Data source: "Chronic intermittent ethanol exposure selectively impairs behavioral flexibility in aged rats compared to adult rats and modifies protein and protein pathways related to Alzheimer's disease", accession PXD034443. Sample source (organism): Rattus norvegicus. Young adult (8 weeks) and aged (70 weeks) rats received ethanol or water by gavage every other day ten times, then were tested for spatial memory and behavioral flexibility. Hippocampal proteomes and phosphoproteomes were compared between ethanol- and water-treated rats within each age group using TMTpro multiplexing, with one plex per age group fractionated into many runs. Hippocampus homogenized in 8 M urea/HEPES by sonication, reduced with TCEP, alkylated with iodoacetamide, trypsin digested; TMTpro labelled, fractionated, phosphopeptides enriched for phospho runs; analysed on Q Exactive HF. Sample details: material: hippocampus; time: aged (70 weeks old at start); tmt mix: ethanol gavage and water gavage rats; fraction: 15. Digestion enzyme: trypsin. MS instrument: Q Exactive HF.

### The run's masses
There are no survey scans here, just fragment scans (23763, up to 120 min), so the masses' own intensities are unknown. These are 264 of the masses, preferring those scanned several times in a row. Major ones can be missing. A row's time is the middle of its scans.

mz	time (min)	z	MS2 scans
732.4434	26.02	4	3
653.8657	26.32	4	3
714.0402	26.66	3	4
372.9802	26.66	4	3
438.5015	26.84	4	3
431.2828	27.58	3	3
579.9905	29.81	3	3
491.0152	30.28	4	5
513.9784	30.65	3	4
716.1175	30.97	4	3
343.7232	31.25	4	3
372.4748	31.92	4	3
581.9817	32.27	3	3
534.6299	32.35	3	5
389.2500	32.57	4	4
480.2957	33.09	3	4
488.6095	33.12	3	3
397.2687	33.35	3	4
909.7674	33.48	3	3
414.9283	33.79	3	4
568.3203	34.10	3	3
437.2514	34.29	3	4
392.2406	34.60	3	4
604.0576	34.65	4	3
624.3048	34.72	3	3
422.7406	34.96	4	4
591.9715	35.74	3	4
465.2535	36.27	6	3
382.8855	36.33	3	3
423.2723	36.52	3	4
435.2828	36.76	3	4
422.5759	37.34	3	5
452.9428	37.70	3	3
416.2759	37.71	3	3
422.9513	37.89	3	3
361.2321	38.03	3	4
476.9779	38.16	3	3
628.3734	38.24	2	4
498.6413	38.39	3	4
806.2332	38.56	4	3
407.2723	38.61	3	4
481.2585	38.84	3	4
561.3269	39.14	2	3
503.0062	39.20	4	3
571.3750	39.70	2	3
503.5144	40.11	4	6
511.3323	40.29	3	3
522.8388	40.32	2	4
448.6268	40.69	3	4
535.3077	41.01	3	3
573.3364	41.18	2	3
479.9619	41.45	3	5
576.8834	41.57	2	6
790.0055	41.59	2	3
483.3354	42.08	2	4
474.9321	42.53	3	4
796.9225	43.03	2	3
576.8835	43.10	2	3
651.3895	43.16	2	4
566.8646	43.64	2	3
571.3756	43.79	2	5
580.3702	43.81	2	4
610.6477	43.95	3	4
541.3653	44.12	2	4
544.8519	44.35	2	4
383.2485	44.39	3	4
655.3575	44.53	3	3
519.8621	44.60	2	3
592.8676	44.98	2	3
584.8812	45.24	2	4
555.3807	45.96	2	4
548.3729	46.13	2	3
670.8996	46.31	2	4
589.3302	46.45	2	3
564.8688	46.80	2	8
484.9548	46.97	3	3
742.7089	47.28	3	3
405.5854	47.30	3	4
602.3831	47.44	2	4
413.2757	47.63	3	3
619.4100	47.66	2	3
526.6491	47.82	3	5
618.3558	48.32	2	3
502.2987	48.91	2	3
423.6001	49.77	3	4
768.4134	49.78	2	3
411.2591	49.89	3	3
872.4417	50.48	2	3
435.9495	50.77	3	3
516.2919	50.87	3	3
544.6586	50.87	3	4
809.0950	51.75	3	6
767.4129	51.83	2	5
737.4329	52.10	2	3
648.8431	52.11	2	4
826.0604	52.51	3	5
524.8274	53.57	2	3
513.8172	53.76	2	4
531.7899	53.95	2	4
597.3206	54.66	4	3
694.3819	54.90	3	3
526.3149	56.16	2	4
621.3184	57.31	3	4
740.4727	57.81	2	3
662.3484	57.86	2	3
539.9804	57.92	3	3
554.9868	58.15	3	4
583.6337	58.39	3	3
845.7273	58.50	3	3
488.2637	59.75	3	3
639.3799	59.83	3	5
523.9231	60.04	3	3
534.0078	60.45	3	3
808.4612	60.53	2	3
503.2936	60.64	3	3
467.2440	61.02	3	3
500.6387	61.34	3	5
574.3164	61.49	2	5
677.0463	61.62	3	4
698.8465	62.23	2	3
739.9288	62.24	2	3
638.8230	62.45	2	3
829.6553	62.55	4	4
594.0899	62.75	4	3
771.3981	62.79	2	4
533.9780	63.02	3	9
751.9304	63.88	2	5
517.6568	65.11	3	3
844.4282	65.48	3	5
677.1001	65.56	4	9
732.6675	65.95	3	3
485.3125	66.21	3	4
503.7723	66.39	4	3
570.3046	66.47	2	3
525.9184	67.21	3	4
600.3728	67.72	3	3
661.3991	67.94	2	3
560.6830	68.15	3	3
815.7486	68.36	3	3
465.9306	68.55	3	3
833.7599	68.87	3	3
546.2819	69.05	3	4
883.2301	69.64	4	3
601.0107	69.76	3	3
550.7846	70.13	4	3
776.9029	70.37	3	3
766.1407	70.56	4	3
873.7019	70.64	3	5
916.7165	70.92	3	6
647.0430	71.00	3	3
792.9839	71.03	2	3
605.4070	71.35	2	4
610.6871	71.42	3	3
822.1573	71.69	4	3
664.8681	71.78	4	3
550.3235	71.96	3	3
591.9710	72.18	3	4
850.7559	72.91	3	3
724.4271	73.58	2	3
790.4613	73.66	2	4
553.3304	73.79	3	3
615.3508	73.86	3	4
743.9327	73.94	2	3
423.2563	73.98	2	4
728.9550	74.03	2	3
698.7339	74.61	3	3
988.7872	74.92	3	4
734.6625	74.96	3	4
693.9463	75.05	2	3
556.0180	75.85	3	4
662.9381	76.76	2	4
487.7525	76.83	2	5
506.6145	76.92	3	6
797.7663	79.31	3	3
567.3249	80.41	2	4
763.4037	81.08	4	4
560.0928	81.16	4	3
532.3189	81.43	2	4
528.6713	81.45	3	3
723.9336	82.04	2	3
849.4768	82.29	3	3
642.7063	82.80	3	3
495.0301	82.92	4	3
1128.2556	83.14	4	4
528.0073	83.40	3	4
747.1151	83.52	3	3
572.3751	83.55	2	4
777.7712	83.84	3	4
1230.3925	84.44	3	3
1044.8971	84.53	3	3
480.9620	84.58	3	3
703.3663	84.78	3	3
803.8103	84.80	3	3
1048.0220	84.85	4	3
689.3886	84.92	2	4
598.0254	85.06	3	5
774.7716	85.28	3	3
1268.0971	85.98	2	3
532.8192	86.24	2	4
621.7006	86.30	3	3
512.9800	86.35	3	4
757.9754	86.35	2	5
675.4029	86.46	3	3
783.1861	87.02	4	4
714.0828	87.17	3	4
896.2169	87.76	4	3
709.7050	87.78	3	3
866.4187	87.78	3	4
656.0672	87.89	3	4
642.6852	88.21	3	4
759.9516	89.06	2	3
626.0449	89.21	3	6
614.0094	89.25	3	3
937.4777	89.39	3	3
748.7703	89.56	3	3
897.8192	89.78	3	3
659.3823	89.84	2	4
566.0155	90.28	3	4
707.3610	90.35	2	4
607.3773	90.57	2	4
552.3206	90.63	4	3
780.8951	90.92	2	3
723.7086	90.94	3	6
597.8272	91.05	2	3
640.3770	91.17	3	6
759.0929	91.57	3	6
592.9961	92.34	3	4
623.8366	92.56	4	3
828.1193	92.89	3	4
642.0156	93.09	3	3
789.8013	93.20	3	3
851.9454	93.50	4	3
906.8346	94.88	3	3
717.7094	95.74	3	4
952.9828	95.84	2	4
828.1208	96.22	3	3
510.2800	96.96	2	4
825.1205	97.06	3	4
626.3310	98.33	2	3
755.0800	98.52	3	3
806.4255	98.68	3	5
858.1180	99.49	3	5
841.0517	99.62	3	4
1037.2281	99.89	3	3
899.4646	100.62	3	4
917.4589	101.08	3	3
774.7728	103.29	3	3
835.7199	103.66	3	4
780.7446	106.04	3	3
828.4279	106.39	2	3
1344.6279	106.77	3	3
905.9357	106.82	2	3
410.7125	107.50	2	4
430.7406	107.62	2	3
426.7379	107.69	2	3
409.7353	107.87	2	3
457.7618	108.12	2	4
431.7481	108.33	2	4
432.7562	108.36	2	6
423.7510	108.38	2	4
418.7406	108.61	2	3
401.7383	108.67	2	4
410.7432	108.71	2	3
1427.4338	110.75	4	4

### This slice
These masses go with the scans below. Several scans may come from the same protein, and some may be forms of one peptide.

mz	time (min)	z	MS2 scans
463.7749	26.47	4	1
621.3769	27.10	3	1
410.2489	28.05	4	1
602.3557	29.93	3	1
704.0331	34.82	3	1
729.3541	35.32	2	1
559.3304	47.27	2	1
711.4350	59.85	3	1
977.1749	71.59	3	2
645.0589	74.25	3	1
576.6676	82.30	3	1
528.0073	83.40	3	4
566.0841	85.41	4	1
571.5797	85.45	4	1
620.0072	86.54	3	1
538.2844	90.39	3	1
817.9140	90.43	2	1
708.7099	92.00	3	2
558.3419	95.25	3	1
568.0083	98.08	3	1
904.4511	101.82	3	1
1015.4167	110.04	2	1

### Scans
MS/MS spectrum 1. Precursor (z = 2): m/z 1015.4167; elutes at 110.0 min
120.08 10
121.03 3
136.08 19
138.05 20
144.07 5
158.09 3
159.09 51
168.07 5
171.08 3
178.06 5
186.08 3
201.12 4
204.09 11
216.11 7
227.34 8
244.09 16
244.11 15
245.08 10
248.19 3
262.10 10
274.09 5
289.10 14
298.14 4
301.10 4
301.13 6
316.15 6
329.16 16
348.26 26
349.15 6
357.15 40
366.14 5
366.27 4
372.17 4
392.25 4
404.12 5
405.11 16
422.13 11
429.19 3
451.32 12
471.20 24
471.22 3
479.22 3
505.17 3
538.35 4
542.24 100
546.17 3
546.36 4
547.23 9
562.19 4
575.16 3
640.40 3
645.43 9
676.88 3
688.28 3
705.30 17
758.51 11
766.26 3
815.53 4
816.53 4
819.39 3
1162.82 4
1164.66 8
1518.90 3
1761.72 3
Peptide matches: no peptide assigned

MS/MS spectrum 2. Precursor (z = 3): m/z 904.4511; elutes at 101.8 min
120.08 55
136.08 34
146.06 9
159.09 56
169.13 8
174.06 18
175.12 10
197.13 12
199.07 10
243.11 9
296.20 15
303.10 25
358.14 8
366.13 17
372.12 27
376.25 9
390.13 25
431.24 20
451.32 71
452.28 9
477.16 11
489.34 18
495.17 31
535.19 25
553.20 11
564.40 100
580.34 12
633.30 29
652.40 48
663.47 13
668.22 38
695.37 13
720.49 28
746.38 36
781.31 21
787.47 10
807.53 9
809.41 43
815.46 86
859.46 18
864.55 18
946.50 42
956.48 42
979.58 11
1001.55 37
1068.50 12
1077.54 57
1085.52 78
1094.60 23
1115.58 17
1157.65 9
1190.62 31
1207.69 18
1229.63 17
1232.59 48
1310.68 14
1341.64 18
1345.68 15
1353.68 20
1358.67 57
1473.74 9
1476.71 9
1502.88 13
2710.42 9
Peptide matches:
#1 [+304.2071]-ALYYWNNEYIMSLISDNAAR, probability 99%
From: Serine/threonine-protein phosphatase 2A 56 kDa regulatory subunit (Ppp2r5d, A0A8I6A6K6)
Fragment matches:
  815.46 b(4)
  1077.54 y(10)
  1358.67 b(8)
  159.09 imm W
  652.40 b(3)
  946.50 y(9)
  1001.55 b(5)
  746.38 y(7)
  136.08 imm Y
  1190.62 y(11)
  633.30 y(6)
  431.24 y(4)
  1353.68 y(12)
  489.34 b(2)
  1341.64 b(8)-NH3
  859.46 y(8)
  1229.63 b(7)
  1115.58 b(6)
  175.12 y(1)
  787.47 a(4)
  376.25 b(1)
  358.14 int(NNE)

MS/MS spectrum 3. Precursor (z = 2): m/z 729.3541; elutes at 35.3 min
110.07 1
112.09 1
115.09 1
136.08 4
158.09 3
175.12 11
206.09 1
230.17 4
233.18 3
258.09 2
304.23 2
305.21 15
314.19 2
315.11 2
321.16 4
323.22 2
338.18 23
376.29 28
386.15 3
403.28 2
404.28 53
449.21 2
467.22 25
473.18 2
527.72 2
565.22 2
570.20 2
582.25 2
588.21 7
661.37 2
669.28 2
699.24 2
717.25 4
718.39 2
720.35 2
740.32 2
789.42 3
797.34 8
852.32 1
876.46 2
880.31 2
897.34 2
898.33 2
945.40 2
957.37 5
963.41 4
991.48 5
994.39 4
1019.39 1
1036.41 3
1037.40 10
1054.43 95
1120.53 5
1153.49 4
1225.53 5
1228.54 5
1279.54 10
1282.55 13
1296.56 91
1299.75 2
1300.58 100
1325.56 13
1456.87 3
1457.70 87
Peptide matches:
#1 [+304.2071]-VPC[+57.0215]GASDEYR, probability 99%
From: AP-3 complex subunit beta (Ap3b2, A0ABK0LE23)
Fragment matches:
  1054.43 y(9)
  1457.70 prec
  404.28 b(1)
  376.29 a(1)
  467.22 y(3)
  338.18 y(2)
  305.21 cleaved tag
  175.12 y(1)
  1037.40 y(9)-NH3
  797.34 y(7)
  588.21 int(PC[+57.0215]GASD)
  1120.53 b(8)
  991.48 b(7)
  957.37 y(8)
  321.16 y(2)-NH3
  136.08 imm Y
  158.09 y(1)-NH3
  386.15 int(PC[+57.0215]GA)
  789.42 b(5)
  1036.41 y(9)-H2O
  718.39 b(4)
  258.09 int(PC[+57.0215])
  315.11 int(PC[+57.0215]G)
  582.25 y(4)
  661.37 b(3)
  527.72 y(9)++
  669.28 y(5)
  876.46 b(6)
  473.18 int(PC[+57.0215]GAS)
  740.32 y(6)
  720.35 prec-H2O++
  565.22 y(4)-NH3
  449.21 y(3)-H2O
  112.09 imm R-NH3

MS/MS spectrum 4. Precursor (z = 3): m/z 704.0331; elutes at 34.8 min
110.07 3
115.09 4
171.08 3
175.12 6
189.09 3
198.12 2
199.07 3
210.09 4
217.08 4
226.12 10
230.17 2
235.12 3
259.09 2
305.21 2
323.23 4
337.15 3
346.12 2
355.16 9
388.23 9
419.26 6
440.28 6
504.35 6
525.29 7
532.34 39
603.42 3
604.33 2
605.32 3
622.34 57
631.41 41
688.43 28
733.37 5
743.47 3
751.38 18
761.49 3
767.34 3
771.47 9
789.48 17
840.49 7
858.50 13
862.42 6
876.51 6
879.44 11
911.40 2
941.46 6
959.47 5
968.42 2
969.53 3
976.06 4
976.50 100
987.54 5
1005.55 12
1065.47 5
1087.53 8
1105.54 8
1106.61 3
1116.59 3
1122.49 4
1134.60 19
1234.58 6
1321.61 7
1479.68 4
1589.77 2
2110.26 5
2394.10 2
Peptide matches:
#1 [+304.2071]-GGLVGTSEEPQEPHGGVR, probability 99%
From: Ribonuclease P/MRP subunit p38 (Rpp38, A0A8I6ACC6)
Fragment matches:
  976.50 y(9)
  622.34 y(6)
  631.41 b(4)
  532.34 b(3)
  688.43 b(5)
  1134.60 b(9)
  751.38 y(7)
  789.48 b(6)
  858.50 b(7)-H2O
  1005.55 b(8)
  879.44 y(8)
  226.12 int(PQ)
  388.23 y(4)
  355.16 int(EPQ)
  771.47 b(6)-H2O
  1105.54 y(10)
  1087.53 y(10)-H2O
  1321.61 y(12)
  525.29 y(5)
  1234.58 y(11)
  175.12 y(1)
  504.35 a(3)
  862.42 y(8)-NH3
  419.26 b(2)
  876.51 b(7)
  733.37 y(7)-H2O
  959.47 y(9)-NH3
  987.54 b(8)-H2O
  217.08 int(SE)
  1479.68 y(14)
  605.32 y(6)-NH3
  761.49 a(6)
  171.08 int(TS-H2O)
  603.42 a(4)
  199.07 int(SE-H2O)
  337.15 int(EPQ-H2O)
  235.12 int(PH)
  110.07 imm H
  189.09 int(TS)
  1116.59 b(9)-H2O
  198.12 int(PQ-CO)
  305.21 cleaved tag
  259.09 int(EE)
  346.12 int(SEE)

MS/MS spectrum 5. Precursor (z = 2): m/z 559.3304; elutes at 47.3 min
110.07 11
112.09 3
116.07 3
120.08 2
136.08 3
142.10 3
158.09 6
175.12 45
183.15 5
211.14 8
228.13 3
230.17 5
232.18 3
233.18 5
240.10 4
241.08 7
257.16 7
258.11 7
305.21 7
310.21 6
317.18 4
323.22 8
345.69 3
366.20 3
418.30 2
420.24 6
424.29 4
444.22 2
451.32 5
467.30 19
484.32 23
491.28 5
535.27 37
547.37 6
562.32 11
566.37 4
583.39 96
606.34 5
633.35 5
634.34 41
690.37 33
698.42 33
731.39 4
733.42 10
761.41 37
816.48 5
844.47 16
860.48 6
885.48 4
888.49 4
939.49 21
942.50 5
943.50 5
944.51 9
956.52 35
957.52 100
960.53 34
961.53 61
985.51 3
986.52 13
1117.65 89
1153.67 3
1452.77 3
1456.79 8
Peptide matches:
#1 [+304.2071]-DDVPLVR, probability 99%
From: Phosphatidylinositol 4,5-bisphosphate 5-phosphatase A (Inpp5j, Q9JMC1)
Fragment matches:
  583.39 y(5)
  1117.65 prec
  175.12 y(1)
  634.34 b(3)
  535.27 b(2)
  698.42 y(6)
  484.32 y(4)
  467.30 y(4)-NH3
  844.47 b(5)
  305.21 cleaved tag
  257.16 y(2)-NH3
  310.21 int(VPL)
  158.09 y(1)-NH3
  420.24 b(1)
  816.48 a(5)
  606.34 a(3)
  731.39 b(4)
  566.37 y(5)-NH3
  112.09 imm R-NH3

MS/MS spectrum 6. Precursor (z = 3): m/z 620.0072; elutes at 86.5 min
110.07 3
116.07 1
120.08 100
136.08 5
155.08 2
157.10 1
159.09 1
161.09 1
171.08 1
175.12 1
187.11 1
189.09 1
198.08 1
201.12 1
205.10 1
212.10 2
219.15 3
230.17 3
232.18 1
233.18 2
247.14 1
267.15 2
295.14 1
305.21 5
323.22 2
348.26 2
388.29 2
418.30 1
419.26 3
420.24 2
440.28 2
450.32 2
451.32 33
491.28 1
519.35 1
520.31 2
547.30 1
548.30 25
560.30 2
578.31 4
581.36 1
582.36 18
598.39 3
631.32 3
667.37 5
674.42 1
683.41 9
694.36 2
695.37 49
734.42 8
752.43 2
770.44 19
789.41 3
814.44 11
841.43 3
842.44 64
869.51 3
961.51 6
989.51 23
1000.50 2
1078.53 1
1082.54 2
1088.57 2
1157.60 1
Peptide matches:
#1 [+304.2071]-NEFFFVSTMK[+304.2071], probability 99%
From: Kelch repeat and BTB (POZ) domain containing 3 (Predicted), isoform CRA_a (Kbtbd3, A6KQJ4)
Fragment matches:
  120.08 imm F
  842.44 b(4)
  695.37 b(3)
  451.32 y(1)
  548.30 b(2)
  989.51 b(5)
  770.44 y(4)
  582.36 y(2)
  814.44 a(4)
  683.41 y(3)
  961.51 a(5)
  667.37 a(3)
  305.21 cleaved tag
  869.51 y(5)
  419.26 b(1)
  219.15 int(FV-CO)
  752.43 y(4)-H2O
  520.31 a(2)
  267.15 int(FF-CO)
  1088.57 b(6)
  171.08 int(ST-H2O)
  189.09 int(ST)
  1157.60 b(7)-H2O
  247.14 int(FV)
  161.09 int(ST-CO)
  295.14 int(FF)
  187.11 int(VS)

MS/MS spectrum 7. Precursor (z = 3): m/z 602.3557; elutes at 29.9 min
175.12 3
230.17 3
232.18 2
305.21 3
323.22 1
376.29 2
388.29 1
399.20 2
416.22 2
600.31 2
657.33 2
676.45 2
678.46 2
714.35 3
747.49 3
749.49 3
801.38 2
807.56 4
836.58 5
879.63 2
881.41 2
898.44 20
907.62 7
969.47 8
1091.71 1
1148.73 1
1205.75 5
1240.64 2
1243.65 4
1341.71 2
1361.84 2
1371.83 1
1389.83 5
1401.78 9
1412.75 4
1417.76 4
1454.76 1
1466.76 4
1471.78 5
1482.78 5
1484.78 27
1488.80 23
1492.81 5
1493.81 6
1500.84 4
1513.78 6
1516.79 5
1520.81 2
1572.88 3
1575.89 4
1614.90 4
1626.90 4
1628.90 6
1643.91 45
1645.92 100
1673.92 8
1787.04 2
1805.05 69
Peptide matches:
#1 [+304.2071]-VK[+304.2071]APSGGPSPSGR, probability 99%
From: Phosphatidylinositol 4,5-bisphosphate 5-phosphatase A (Inpp5j, Q9JMC1)
Fragment matches:
  1805.05 prec
  898.44 y(10)
  1401.78 y(12)
  969.47 y(11)
  907.62 b(3)
  1205.75 b(7)
  1389.83 b(9)
  836.58 b(2)
  714.35 y(8)
  175.12 y(1)
  305.21 cleaved tag
  879.63 a(3)
  801.38 y(9)
  376.29 a(1)
  1361.84 a(9)
  399.20 y(4)-NH3
  416.22 y(4)
  600.31 y(6)
  657.33 y(7)
  881.41 y(10)-NH3
  1091.71 b(5)
  1148.73 b(6)
  1371.83 b(9)-H2O

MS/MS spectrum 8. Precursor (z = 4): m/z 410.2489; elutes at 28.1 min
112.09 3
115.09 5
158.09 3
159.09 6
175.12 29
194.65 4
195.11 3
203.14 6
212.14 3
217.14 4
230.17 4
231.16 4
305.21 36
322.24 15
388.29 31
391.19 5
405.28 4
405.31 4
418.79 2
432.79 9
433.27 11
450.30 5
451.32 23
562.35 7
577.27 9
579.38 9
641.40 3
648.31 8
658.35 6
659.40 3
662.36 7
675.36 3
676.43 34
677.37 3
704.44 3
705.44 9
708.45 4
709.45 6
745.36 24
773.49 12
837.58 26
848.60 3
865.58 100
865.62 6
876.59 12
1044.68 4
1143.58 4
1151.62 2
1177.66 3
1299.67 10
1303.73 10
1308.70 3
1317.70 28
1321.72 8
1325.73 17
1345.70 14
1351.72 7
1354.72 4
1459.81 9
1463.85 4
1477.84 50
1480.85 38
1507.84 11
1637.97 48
Peptide matches:
#1 [+304.2071]-RK[+304.2071]PAWTDR, probability 90%
From: Phosphatidylinositol 4,5-bisphosphate 5-phosphatase A (Inpp5j, Q9JMC1)
Fragment matches:
  1637.97 prec
  305.21 cleaved tag
  175.12 y(1)
  745.36 y(6)
  876.59 b(2)-NH3
  577.27 y(4)
  648.31 y(5)
  865.62 a(2)
  159.09 imm W
  391.19 y(3)
  1463.85 b(7)
  1044.68 b(4)-NH3
  231.16 b(1)++
  112.09 imm R-NH3
  1177.66 y(7)
  158.09 y(1)-NH3

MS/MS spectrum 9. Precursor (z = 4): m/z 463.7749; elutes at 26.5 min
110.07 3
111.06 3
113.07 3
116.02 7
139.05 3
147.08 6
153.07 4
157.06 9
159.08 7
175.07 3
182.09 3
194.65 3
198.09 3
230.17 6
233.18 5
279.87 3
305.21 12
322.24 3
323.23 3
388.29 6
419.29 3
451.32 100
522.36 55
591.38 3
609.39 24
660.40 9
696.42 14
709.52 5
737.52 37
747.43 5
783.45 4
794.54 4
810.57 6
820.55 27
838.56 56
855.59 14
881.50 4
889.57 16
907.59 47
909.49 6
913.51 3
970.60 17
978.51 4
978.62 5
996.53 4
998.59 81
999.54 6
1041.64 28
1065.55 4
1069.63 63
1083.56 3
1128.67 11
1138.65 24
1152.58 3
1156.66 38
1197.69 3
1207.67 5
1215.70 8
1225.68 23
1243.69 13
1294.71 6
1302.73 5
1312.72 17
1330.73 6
Peptide matches:
#1 [+304.2071]-K[+304.2071]TC[+57.0215]ASSSAK[+304.2071], probability 99%
From: Arf-GAP with SH3 domain, ANK repeat and PH domain-containing protein 1 (Asap1, Q1AAU6)
Fragment matches:
  451.32 y(1)
  998.59 b(3)
  1069.63 b(4)
  838.56 b(2)
  522.36 y(2)
  1156.66 b(5)
  737.52 b(1)
  1041.64 a(4)
  820.55 b(2)-H2O
  609.39 y(3)
  1138.65 b(5)-H2O
  1225.68 b(6)-H2O
  1312.72 b(7)-H2O
  970.60 a(3)
  696.42 y(4)
  1243.69 b(6)
  305.21 cleaved tag
  1128.67 a(5)
  157.06 int(SS-H2O)
  1215.70 a(6)
  159.08 int(AS)
  810.57 a(2)
  147.08 int(SS-CO)
  1330.73 b(7)
  1302.73 a(7)
  709.52 a(1)
  783.45 y(5)
  591.38 y(3)-H2O
  175.07 int(SS)

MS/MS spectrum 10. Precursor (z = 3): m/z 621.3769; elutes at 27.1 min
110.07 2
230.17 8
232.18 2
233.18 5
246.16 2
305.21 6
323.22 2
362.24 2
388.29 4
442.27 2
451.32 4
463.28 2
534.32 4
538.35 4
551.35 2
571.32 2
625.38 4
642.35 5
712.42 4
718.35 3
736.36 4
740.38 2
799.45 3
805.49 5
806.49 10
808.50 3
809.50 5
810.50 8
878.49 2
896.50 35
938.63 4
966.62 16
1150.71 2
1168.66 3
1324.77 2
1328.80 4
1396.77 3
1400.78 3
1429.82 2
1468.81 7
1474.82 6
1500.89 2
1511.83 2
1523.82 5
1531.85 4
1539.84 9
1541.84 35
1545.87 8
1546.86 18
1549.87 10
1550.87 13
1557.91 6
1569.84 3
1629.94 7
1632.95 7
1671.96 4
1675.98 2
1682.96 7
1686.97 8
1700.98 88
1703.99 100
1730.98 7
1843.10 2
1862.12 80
Peptide matches:
#1 [+304.2071]-GTAK[+304.2071]PSSSSK[+304.2071], probability 90%
From: Serine/threonine-protein phosphatase 2A 56 kDa regulatory subunit (Ppp2r5d, A0A8I6A6K6)
Fragment matches:
  1862.12 prec
  896.50 y(6)
  966.62 b(4)
  305.21 cleaved tag
  534.32 b(3)
  451.32 y(1)
  1328.80 y(7)
  625.38 y(3)
  538.35 y(2)
  712.42 y(4)
  938.63 a(4)
  799.45 y(5)
  463.28 b(2)
  1324.77 b(8)
  1500.89 y(9)
  1150.71 b(6)
  362.24 b(1)
  878.49 y(6)-H2O

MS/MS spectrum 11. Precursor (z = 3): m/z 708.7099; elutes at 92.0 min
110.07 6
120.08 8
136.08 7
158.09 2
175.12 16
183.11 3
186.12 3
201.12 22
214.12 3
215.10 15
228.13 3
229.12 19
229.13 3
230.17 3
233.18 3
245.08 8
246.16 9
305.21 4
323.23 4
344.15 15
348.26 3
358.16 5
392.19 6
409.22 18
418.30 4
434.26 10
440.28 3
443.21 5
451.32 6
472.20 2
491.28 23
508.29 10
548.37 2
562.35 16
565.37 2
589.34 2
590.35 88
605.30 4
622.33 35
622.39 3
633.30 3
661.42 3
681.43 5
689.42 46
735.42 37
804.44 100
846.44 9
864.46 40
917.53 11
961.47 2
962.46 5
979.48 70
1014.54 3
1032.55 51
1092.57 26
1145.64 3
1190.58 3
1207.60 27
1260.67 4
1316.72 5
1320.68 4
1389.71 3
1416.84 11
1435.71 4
Peptide matches:
#1 [+304.2071]-EGVVDLDLDELNVYAR, probability 99%
From: Nucleotidyltransferase MB21D2 (Mb21d2, D4ACS3)
Fragment matches:
  804.44 b(5)
  590.35 b(3)
  979.48 y(8)
  1032.55 b(7)
  689.42 b(4)
  864.46 y(7)
  735.42 y(6)
  622.33 y(5)
  1207.60 y(10)
  1092.57 y(9)
  491.28 b(2)
  201.12 int(DL-CO)
  229.12 int(DL)
  409.22 y(3)
  562.35 a(3)
  175.12 y(1)
  344.15 int(DLD)
  215.10 int(VD)
  917.53 b(6)
  434.26 b(1)
  508.29 y(4)
  246.16 y(2)
  846.44 y(7)-H2O
  245.08 int(DE)
  136.08 imm Y
  392.19 y(3)-NH3
  962.46 y(8)-NH3
  358.16 int(LDE)
  443.21 int(VDLD)
  305.21 cleaved tag
  1435.71 y(12)
  1260.67 b(9)
  1320.68 y(11)
  605.30 y(5)-NH3
  661.42 a(4)
  228.13 int(LN)
  1145.64 b(8)
  1190.58 y(10)-NH3
  1389.71 b(10)
  229.13 y(2)-NH3
  1014.54 b(7)-H2O
  214.12 int(NV)
  186.12 int(NV-CO)
  158.09 y(1)-NH3
  472.20 int(DELN)
  961.47 y(8)-H2O

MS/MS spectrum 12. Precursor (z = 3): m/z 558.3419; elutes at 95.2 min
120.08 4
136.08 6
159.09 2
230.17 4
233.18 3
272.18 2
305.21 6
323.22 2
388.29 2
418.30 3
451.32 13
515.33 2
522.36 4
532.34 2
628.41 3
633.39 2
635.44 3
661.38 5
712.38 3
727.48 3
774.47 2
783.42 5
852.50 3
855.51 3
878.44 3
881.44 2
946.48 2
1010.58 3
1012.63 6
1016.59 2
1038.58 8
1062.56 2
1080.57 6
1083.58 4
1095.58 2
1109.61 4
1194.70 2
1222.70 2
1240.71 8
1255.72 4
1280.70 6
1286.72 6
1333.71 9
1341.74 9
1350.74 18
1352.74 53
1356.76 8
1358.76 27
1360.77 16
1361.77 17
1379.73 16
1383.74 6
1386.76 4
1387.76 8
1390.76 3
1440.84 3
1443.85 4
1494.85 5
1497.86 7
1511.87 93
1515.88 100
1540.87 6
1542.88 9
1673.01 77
Peptide matches:
#1 [+304.2071]-LNELLEAIK[+304.2071] with a sodium ion in place of a proton (+21.982 Da) (unlocalised), probability 40%
From: Arf-GAP with SH3 domain, ANK repeat and PH domain-containing protein 1 (Asap1, Q1AAU6), if the peptide is right
Fragment matches:
  1673.01 prec
  451.32 y(1)
  1038.58 b(6)
  1012.63 y(6)
  305.21 cleaved tag
  661.38 b(3)
  1109.61 b(7)
  1255.72 y(8)
  418.30 b(1)
  1010.58 a(6)
  635.44 y(3)
  1194.70 a(8)
  633.39 a(3)
  1222.70 b(8)
  532.34 b(2)
  774.47 b(4)

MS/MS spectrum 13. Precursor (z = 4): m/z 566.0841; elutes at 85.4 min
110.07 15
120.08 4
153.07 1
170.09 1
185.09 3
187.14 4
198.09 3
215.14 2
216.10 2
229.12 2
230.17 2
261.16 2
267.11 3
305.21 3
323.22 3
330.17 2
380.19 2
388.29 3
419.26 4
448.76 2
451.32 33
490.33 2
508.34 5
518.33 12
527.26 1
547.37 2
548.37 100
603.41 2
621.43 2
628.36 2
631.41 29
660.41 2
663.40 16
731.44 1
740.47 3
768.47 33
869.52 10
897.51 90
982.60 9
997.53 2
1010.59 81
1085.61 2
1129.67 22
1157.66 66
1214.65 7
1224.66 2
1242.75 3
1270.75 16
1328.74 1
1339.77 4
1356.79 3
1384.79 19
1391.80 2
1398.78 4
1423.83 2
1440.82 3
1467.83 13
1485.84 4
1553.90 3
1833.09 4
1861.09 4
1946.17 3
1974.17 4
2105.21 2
Peptide matches:
#1 [+304.2071]-NVIHELFLNTLDPK[+304.2071], probability 99%
From: Acyl-CoA thioesterase 9 (Acot9, Q5U2X8)
Fragment matches:
  548.37 y(2)
  897.51 b(5)
  1010.59 b(6)
  1157.66 b(7)
  451.32 y(1)
  768.47 b(4)
  631.41 b(3)
  1129.67 a(7)
  1384.79 b(9)
  1270.75 b(8)
  663.40 y(3)
  110.07 imm H
  1467.83 b(10)-H2O
  518.33 b(2)
  869.52 a(5)
  982.60 a(6)
  1485.84 b(10)
  120.08 imm F
  187.14 int(TL-CO)
  419.26 b(1)
  305.21 cleaved tag
  1242.75 a(8)
  1356.79 a(9)
  740.47 a(4)
  267.11 int(HE)
  198.09 int(NT-H2O)
  380.19 int(IHE)
  215.14 int(TL)
  603.41 a(3)
  216.10 int(NT)
  330.17 int(TLD)
  490.33 a(2)
  261.16 int(LF)
  229.12 int(LD)
  527.26 int(HELF)

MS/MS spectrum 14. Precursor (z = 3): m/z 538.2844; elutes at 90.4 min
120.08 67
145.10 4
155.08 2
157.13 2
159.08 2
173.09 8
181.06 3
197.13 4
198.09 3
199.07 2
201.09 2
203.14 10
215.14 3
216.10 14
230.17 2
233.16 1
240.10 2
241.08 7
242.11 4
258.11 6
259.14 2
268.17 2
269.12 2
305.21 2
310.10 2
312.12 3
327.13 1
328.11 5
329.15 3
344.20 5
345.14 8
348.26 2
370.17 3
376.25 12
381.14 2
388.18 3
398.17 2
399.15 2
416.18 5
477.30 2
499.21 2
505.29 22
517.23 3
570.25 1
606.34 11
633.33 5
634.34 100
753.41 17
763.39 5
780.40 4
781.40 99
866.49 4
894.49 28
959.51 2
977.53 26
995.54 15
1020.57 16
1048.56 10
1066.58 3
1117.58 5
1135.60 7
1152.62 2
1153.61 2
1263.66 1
Peptide matches:
#1 [+304.2071]-AEEFLTASQEAL, probability 99%
From: Serine/threonine-protein phosphatase 2A 56 kDa regulatory subunit (Ppp2r5d, A0A8I6A6K6)
Fragment matches:
  634.34 b(3)
  781.40 b(4)
  120.08 imm F
  894.49 b(5)
  977.53 b(6)-H2O
  505.29 b(2)
  753.41 a(4)
  995.54 b(6)
  216.10 int(SQ)
  376.25 b(1)
  606.34 a(3)
  203.14 y(2)
  1048.56 b(7)-H2O
  345.14 int(SQE)
  173.09 int(TA)
  1135.60 b(8)-H2O
  258.11 int(QE)
  763.39 b(4)-H2O
  416.18 int(ASQE)
  197.13 int(LT-H2O)
  866.49 a(5)
  145.10 int(TA-CO)
  329.15 int(QEA)
  198.09 int(SQ-H2O)
  1066.58 b(7)
  388.18 int(TASQ)
  215.14 int(LT)
  240.10 int(QE-H2O)
  477.30 a(2)
  201.09 int(EA)
  305.21 cleaved tag
  348.26 a(1)
  155.08 int(TA-H2O)
  159.08 int(AS)
  1153.61 b(8)
  1263.66 b(9)-H2O
  327.13 int(SQE-H2O)

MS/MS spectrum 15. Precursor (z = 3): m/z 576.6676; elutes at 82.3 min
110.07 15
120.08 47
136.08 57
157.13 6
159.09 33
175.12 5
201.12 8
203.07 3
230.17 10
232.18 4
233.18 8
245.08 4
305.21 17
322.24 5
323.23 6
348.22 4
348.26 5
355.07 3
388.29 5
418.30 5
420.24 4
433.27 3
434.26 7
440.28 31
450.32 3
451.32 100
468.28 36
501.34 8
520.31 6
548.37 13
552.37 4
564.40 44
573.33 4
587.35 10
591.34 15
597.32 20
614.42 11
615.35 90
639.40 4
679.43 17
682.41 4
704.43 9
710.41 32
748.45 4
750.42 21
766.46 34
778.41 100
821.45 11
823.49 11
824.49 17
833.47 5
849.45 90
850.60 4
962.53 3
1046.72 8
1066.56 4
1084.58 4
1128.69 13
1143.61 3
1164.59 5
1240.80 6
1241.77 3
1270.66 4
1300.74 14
Peptide matches:
#1 [+304.2071]-YFYAISDIK[+304.2071], probability 99%
From: Netrin-G1 (Ntng1, A6HV45)
Fragment matches:
  451.32 y(1)
  778.41 b(3)
  615.35 b(2)
  849.45 b(4)
  136.08 imm Y
  120.08 imm F
  564.40 y(2)
  468.28 b(1)
  766.46 y(4)
  750.42 a(3)
  679.43 y(3)
  305.21 cleaved tag
  821.45 a(4)
  587.35 a(2)
  201.12 int(IS)
  1164.59 b(7)
  748.45 y(4)-H2O
  203.07 int(SD)
  962.53 b(5)

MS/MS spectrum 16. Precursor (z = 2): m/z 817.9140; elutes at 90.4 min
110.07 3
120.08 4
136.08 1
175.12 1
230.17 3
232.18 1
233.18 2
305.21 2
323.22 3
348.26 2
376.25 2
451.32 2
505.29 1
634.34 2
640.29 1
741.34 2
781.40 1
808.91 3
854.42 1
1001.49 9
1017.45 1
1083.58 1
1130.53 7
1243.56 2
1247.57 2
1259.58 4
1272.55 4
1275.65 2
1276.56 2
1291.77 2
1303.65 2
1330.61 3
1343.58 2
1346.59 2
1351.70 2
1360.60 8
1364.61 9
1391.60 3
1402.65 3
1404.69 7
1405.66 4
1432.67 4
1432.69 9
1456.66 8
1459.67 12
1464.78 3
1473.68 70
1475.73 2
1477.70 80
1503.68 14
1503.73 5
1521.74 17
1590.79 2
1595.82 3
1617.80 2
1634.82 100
Peptide matches:
#1 [+304.2071]-AEEFLTASQEAL + a sodium ion in place of a proton (+21.982 Da) (site open), probability 40%
From: Serine/threonine-protein phosphatase 2A 56 kDa regulatory subunit (Ppp2r5d, A0A8I6A6K6), if the peptide is right
Fragment matches:
  1634.82 prec
  1432.69 b(10)
  1001.49 y(9)
  1130.53 y(10)
  1404.69 a(10)
  1503.73 b(11)
  1259.58 y(11)
  120.08 imm F
  808.91 prec-H2O++
  305.21 cleaved tag
  376.25 b(1)
  1475.73 a(11)
  348.26 a(1)
  634.34 b(3)
  741.34 y(7)
  505.29 b(2)
  854.42 y(8)
  640.29 y(6)
  781.40 b(4)

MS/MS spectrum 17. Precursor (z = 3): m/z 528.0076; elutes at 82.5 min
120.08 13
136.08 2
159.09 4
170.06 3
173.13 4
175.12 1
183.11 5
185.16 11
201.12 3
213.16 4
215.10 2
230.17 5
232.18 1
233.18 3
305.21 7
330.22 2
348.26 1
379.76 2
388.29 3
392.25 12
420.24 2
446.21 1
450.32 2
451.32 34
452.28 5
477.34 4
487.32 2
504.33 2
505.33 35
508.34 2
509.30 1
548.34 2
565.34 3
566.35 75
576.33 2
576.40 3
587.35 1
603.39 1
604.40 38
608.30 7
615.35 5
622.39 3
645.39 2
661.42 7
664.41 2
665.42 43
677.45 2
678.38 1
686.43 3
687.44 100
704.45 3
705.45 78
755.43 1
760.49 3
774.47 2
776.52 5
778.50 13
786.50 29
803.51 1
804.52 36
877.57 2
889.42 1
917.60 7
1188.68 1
Peptide matches:
#1 [+304.2071]-SIVTVLVDK[+304.2071], probability 99%
From: Acyl-CoA thioesterase 9 (Acot9, Q5U2X8)
Fragment matches:
  687.44 b(4)-H2O
  705.45 b(4)
  566.35 y(2)
  665.42 y(3)
  604.40 b(3)
  804.52 b(5)
  505.33 b(2)
  451.32 y(1)
  786.50 b(5)-H2O
  778.50 y(4)
  392.25 b(1)
  185.16 int(IV-CO)
  917.60 b(6)
  305.21 cleaved tag
  776.52 a(5)
  183.11 int(VT-H2O)
  173.13 int(VT-CO)
  213.16 int(IV)
  477.34 a(2)
  201.12 int(VT)
  760.49 y(4)-H2O
  576.40 a(3)
  487.32 b(2)-H2O
  677.45 a(4)
  215.10 int(VD)
  548.34 y(2)-H2O
  877.57 y(5)

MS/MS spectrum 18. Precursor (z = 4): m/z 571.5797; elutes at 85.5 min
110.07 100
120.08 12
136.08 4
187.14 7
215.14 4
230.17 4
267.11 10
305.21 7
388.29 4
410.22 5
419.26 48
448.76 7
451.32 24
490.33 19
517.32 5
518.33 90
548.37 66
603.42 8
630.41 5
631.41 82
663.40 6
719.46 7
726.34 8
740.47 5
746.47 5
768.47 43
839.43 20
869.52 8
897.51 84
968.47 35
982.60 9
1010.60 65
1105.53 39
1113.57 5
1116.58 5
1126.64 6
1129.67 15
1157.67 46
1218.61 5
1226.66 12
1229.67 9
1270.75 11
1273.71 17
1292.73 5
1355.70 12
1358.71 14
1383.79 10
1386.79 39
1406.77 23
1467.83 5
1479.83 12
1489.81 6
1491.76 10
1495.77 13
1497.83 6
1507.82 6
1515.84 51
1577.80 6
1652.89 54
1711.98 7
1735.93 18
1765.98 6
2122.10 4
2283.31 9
Peptide matches: no confident match

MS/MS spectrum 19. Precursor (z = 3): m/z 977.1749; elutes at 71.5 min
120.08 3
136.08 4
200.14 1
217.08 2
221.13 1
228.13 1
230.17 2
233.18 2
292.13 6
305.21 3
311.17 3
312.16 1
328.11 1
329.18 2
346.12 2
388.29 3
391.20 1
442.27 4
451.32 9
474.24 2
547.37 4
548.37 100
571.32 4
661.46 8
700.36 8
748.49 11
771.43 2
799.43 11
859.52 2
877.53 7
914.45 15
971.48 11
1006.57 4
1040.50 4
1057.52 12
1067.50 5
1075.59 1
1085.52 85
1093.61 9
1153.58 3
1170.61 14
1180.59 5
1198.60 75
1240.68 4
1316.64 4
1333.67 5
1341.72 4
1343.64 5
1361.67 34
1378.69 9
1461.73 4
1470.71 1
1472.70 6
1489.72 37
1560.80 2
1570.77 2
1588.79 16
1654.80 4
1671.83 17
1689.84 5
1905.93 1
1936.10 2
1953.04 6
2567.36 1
Peptide matches:
#1 [+304.2071]-HEEVDGNIYQVTFSEESLPK[+304.2071], probability 99%
From: Phosphatidylinositol 4,5-bisphosphate 5-phosphatase A (Inpp5j, Q9JMC1)
Fragment matches:
  548.37 y(2)
  1085.52 b(7)
  1198.60 b(8)
  1489.72 b(10)
  1361.67 b(9)
  1671.83 b(12)-H2O
  1588.79 b(11)
  914.45 b(5)
  1170.61 a(8)
  1057.52 a(7)
  971.48 b(6)
  748.49 y(4)
  799.43 b(4)
  451.32 y(1)
  1093.61 y(7)
  700.36 b(3)
  661.46 y(3)
  877.53 y(5)
  1472.70 b(10)-NH3
  292.13 int(YQ)
  1333.67 a(9)
  1180.59 b(8)-H2O
  1067.50 b(7)-H2O
  1689.84 b(12)
  136.08 imm Y
  1341.72 y(9)
  1006.57 y(6)
  1240.68 y(8)
  442.27 b(1)
  1461.73 a(10)
  571.32 b(2)
  305.21 cleaved tag
  311.17 int(QVT-H2O)
  120.08 imm F
  1570.77 b(11)-H2O
  346.12 int(SEE)
  217.08 int(SE)
  771.43 a(4)
  859.52 y(5)-H2O
  329.18 int(QVT)
  1560.80 a(11)
  1905.93 b(14)-H2O
  200.14 int(NI-CO)
  391.20 int(NIY)
  328.11 int(SEE-H2O)
  228.13 int(NI)
  1075.59 y(7)-H2O

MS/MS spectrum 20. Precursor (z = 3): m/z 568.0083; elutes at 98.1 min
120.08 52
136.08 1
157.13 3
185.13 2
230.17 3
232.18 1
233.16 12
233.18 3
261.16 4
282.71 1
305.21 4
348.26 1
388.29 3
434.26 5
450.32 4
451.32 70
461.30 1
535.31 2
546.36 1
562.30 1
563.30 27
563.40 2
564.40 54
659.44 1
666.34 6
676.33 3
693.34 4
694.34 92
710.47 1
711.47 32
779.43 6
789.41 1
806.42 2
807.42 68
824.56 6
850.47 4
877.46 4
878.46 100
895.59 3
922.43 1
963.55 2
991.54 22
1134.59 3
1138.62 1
Peptide matches:
#1 [+304.2071]-EEMLALFLK[+304.2071], probability 99%
From: GRB10 interacting GYF protein 2 (Gigyf2, A0A096MKC0)
Fragment matches:
  878.46 b(5)
  694.34 b(3)
  451.32 y(1)
  807.42 b(4)
  564.40 y(2)
  120.08 imm F
  711.47 y(3)
  563.30 b(2)
  991.54 b(6)
  233.16 int(LF-CO)
  824.56 y(4)
  779.43 a(4)
  666.34 a(3)
  434.26 b(1)
  850.47 a(5)
  305.21 cleaved tag
  261.16 int(LF)
  676.33 b(3)-H2O
  157.13 int(LA-CO)
  895.59 y(5)
  963.55 a(6)
  185.13 int(LA)
  535.31 a(2)
  1138.62 b(7)
  789.41 b(4)-H2O
  282.71 y(2)++

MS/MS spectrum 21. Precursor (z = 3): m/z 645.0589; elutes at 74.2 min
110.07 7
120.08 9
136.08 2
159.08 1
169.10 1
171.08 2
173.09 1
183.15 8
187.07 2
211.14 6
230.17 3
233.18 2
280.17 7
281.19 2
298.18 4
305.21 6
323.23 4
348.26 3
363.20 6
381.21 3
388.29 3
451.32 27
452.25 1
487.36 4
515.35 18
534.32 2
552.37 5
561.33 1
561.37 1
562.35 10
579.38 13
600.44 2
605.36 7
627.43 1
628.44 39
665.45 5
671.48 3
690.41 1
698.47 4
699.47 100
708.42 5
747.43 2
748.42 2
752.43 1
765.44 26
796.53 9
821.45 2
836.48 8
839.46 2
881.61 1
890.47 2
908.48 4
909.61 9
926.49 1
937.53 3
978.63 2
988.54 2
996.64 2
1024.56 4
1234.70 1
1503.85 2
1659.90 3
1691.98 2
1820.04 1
Peptide matches:
#1 [+304.2071]-PILAPLSTAGEQK[+304.2071], probability 99%
From: Phosphatidylinositol 4,5-bisphosphate 5-phosphatase A (Inpp5j, Q9JMC1)
Fragment matches:
  699.47 b(4)
  628.44 b(3)
  451.32 y(1)
  765.44 y(4)
  515.35 b(2)
  579.38 y(2)
  562.35 y(2)-NH3
  796.53 b(5)
  909.61 b(6)
  183.15 int(PL-CO)
  836.48 y(5)
  280.17 int(PLS-H2O)
  211.14 int(PL)
  305.21 cleaved tag
  708.42 y(3)
  1024.56 y(7)
  487.36 a(2)
  298.18 int(PLS)
  937.53 y(6)
  671.48 a(4)
  600.44 a(3)
  978.63 b(7)-H2O
  748.42 y(4)-NH3
  187.07 int(GE)
  996.64 b(7)
  747.43 y(4)-H2O
  1234.70 y(9)
  881.61 a(6)
  561.37 y(2)-H2O
  690.41 y(3)-H2O
  159.08 int(GE-CO)
  173.09 int(TA)
  169.10 int(AP)

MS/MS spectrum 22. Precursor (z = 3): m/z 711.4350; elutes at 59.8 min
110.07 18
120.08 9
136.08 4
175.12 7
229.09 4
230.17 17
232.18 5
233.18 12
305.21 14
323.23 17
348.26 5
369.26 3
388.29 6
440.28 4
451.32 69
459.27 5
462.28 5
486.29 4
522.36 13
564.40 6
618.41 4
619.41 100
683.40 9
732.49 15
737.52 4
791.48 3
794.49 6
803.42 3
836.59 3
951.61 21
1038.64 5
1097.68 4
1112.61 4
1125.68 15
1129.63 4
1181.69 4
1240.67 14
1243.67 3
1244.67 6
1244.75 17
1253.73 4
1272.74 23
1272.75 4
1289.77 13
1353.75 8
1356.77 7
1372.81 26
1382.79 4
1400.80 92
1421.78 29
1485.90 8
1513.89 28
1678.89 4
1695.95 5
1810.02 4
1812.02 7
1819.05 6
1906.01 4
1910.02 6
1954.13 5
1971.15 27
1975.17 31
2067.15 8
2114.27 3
Peptide matches:
#1 [+304.2071]-K[+304.2071]VN[+0.9840]SSFQLPAK[+304.2071], probability 99%
From: Phosphatidylinositol 4,5-bisphosphate 5-phosphatase A (Inpp5j, Q9JMC1)
Fragment matches:
  619.41 y(3)
  1400.80 b(7)
  451.32 y(1)
  1513.89 b(8)
  1372.81 a(7)
  1272.74 b(6)
  951.61 b(3)
  1244.75 a(6)
  1125.68 b(5)
  732.49 y(4)
  305.21 cleaved tag
  522.36 y(2)
  120.08 imm F
  1485.90 a(8)
  1038.64 b(4)
  1181.69 y(8)
  737.52 b(1)
  1382.79 b(7)-H2O
  1097.68 a(5)
  836.59 b(2)
  369.26 b(1)++

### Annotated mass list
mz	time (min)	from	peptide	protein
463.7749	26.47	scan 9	[+304.2071]-K[+304.2071]TC[+57.0215]ASSSAK[+304.2071]	Asap1
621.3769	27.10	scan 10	[+304.2071]-GTAK[+304.2071]PSSSSK[+304.2071]	Ppp2r5d
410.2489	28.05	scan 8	[+304.2071]-RK[+304.2071]PAWTDR	Inpp5j
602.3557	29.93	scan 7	[+304.2071]-VK[+304.2071]APSGGPSPSGR	Inpp5j
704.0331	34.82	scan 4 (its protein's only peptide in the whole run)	[+304.2071]-GGLVGTSEEPQEPHGGVR	Rpp38 (rests on one peptide)
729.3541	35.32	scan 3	[+304.2071]-VPC[+57.0215]GASDEYR	Ap3b2
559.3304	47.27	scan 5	[+304.2071]-DDVPLVR	Inpp5j
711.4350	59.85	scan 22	[+304.2071]-K[+304.2071]VN[+0.9840]SSFQLPAK[+304.2071]	Inpp5j
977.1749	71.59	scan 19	[+304.2071]-HEEVDGNIYQVTFSEESLPK[+304.2071]	Inpp5j
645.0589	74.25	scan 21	[+304.2071]-PILAPLSTAGEQK[+304.2071]	Inpp5j
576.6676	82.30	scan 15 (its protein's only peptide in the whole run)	[+304.2071]-YFYAISDIK[+304.2071]	Ntng1 (rests on one peptide)
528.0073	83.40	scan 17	[+304.2071]-SIVTVLVDK[+304.2071]	Acot9
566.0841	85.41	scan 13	[+304.2071]-NVIHELFLNTLDPK[+304.2071]	Acot9
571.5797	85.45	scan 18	no label	-
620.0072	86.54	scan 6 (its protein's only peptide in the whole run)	[+304.2071]-NEFFFVSTMK[+304.2071]	Kbtbd3 (rests on one peptide)
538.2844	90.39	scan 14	[+304.2071]-AEEFLTASQEAL	Ppp2r5d
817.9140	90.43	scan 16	[+304.2071]-AEEFLTASQEAL, carrying a sodium ion in place of a proton (+21.982 Da) at an undetermined site (only a guess)	Ppp2r5d, if the peptide is right
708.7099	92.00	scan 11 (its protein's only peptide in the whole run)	[+304.2071]-EGVVDLDLDELNVYAR	Mb21d2 (rests on one peptide)
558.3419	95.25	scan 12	[+304.2071]-LNELLEAIK[+304.2071] with a sodium ion in place of a proton (+21.982 Da) (unlocalised) (only a guess)	Asap1, if the peptide is right
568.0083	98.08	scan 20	[+304.2071]-EEMLALFLK[+304.2071]	Gigyf2
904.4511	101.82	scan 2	[+304.2071]-ALYYWNNEYIMSLISDNAAR	Ppp2r5d
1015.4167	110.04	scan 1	no label	-

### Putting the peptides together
- Scans 2, 10 and 14: 3 peptides of Serine/threonine-protein phosphatase 2A 56 kDa regulatory subunit (Ppp2r5d, A0A8I6A6K6). These scans cover residues 93-102, 491-510 and 660-671 of its 671 residues. Scan 16 may belong here too.
- Scans 5, 7, 8, 19, 21 and 22: 6 peptides of Phosphatidylinositol 4,5-bisphosphate 5-phosphatase A (Inpp5j, Q9JMC1). These scans cover residues 36-46, 84-96, 669-676, 681-693, 731-737 and 789-808 of its 1001 residues.
- Scans 13 and 17: 2 peptides of Acyl-CoA thioesterase 9 (Acot9, Q5U2X8). These scans cover residues 142-150 and 259-272 of its 439 residues.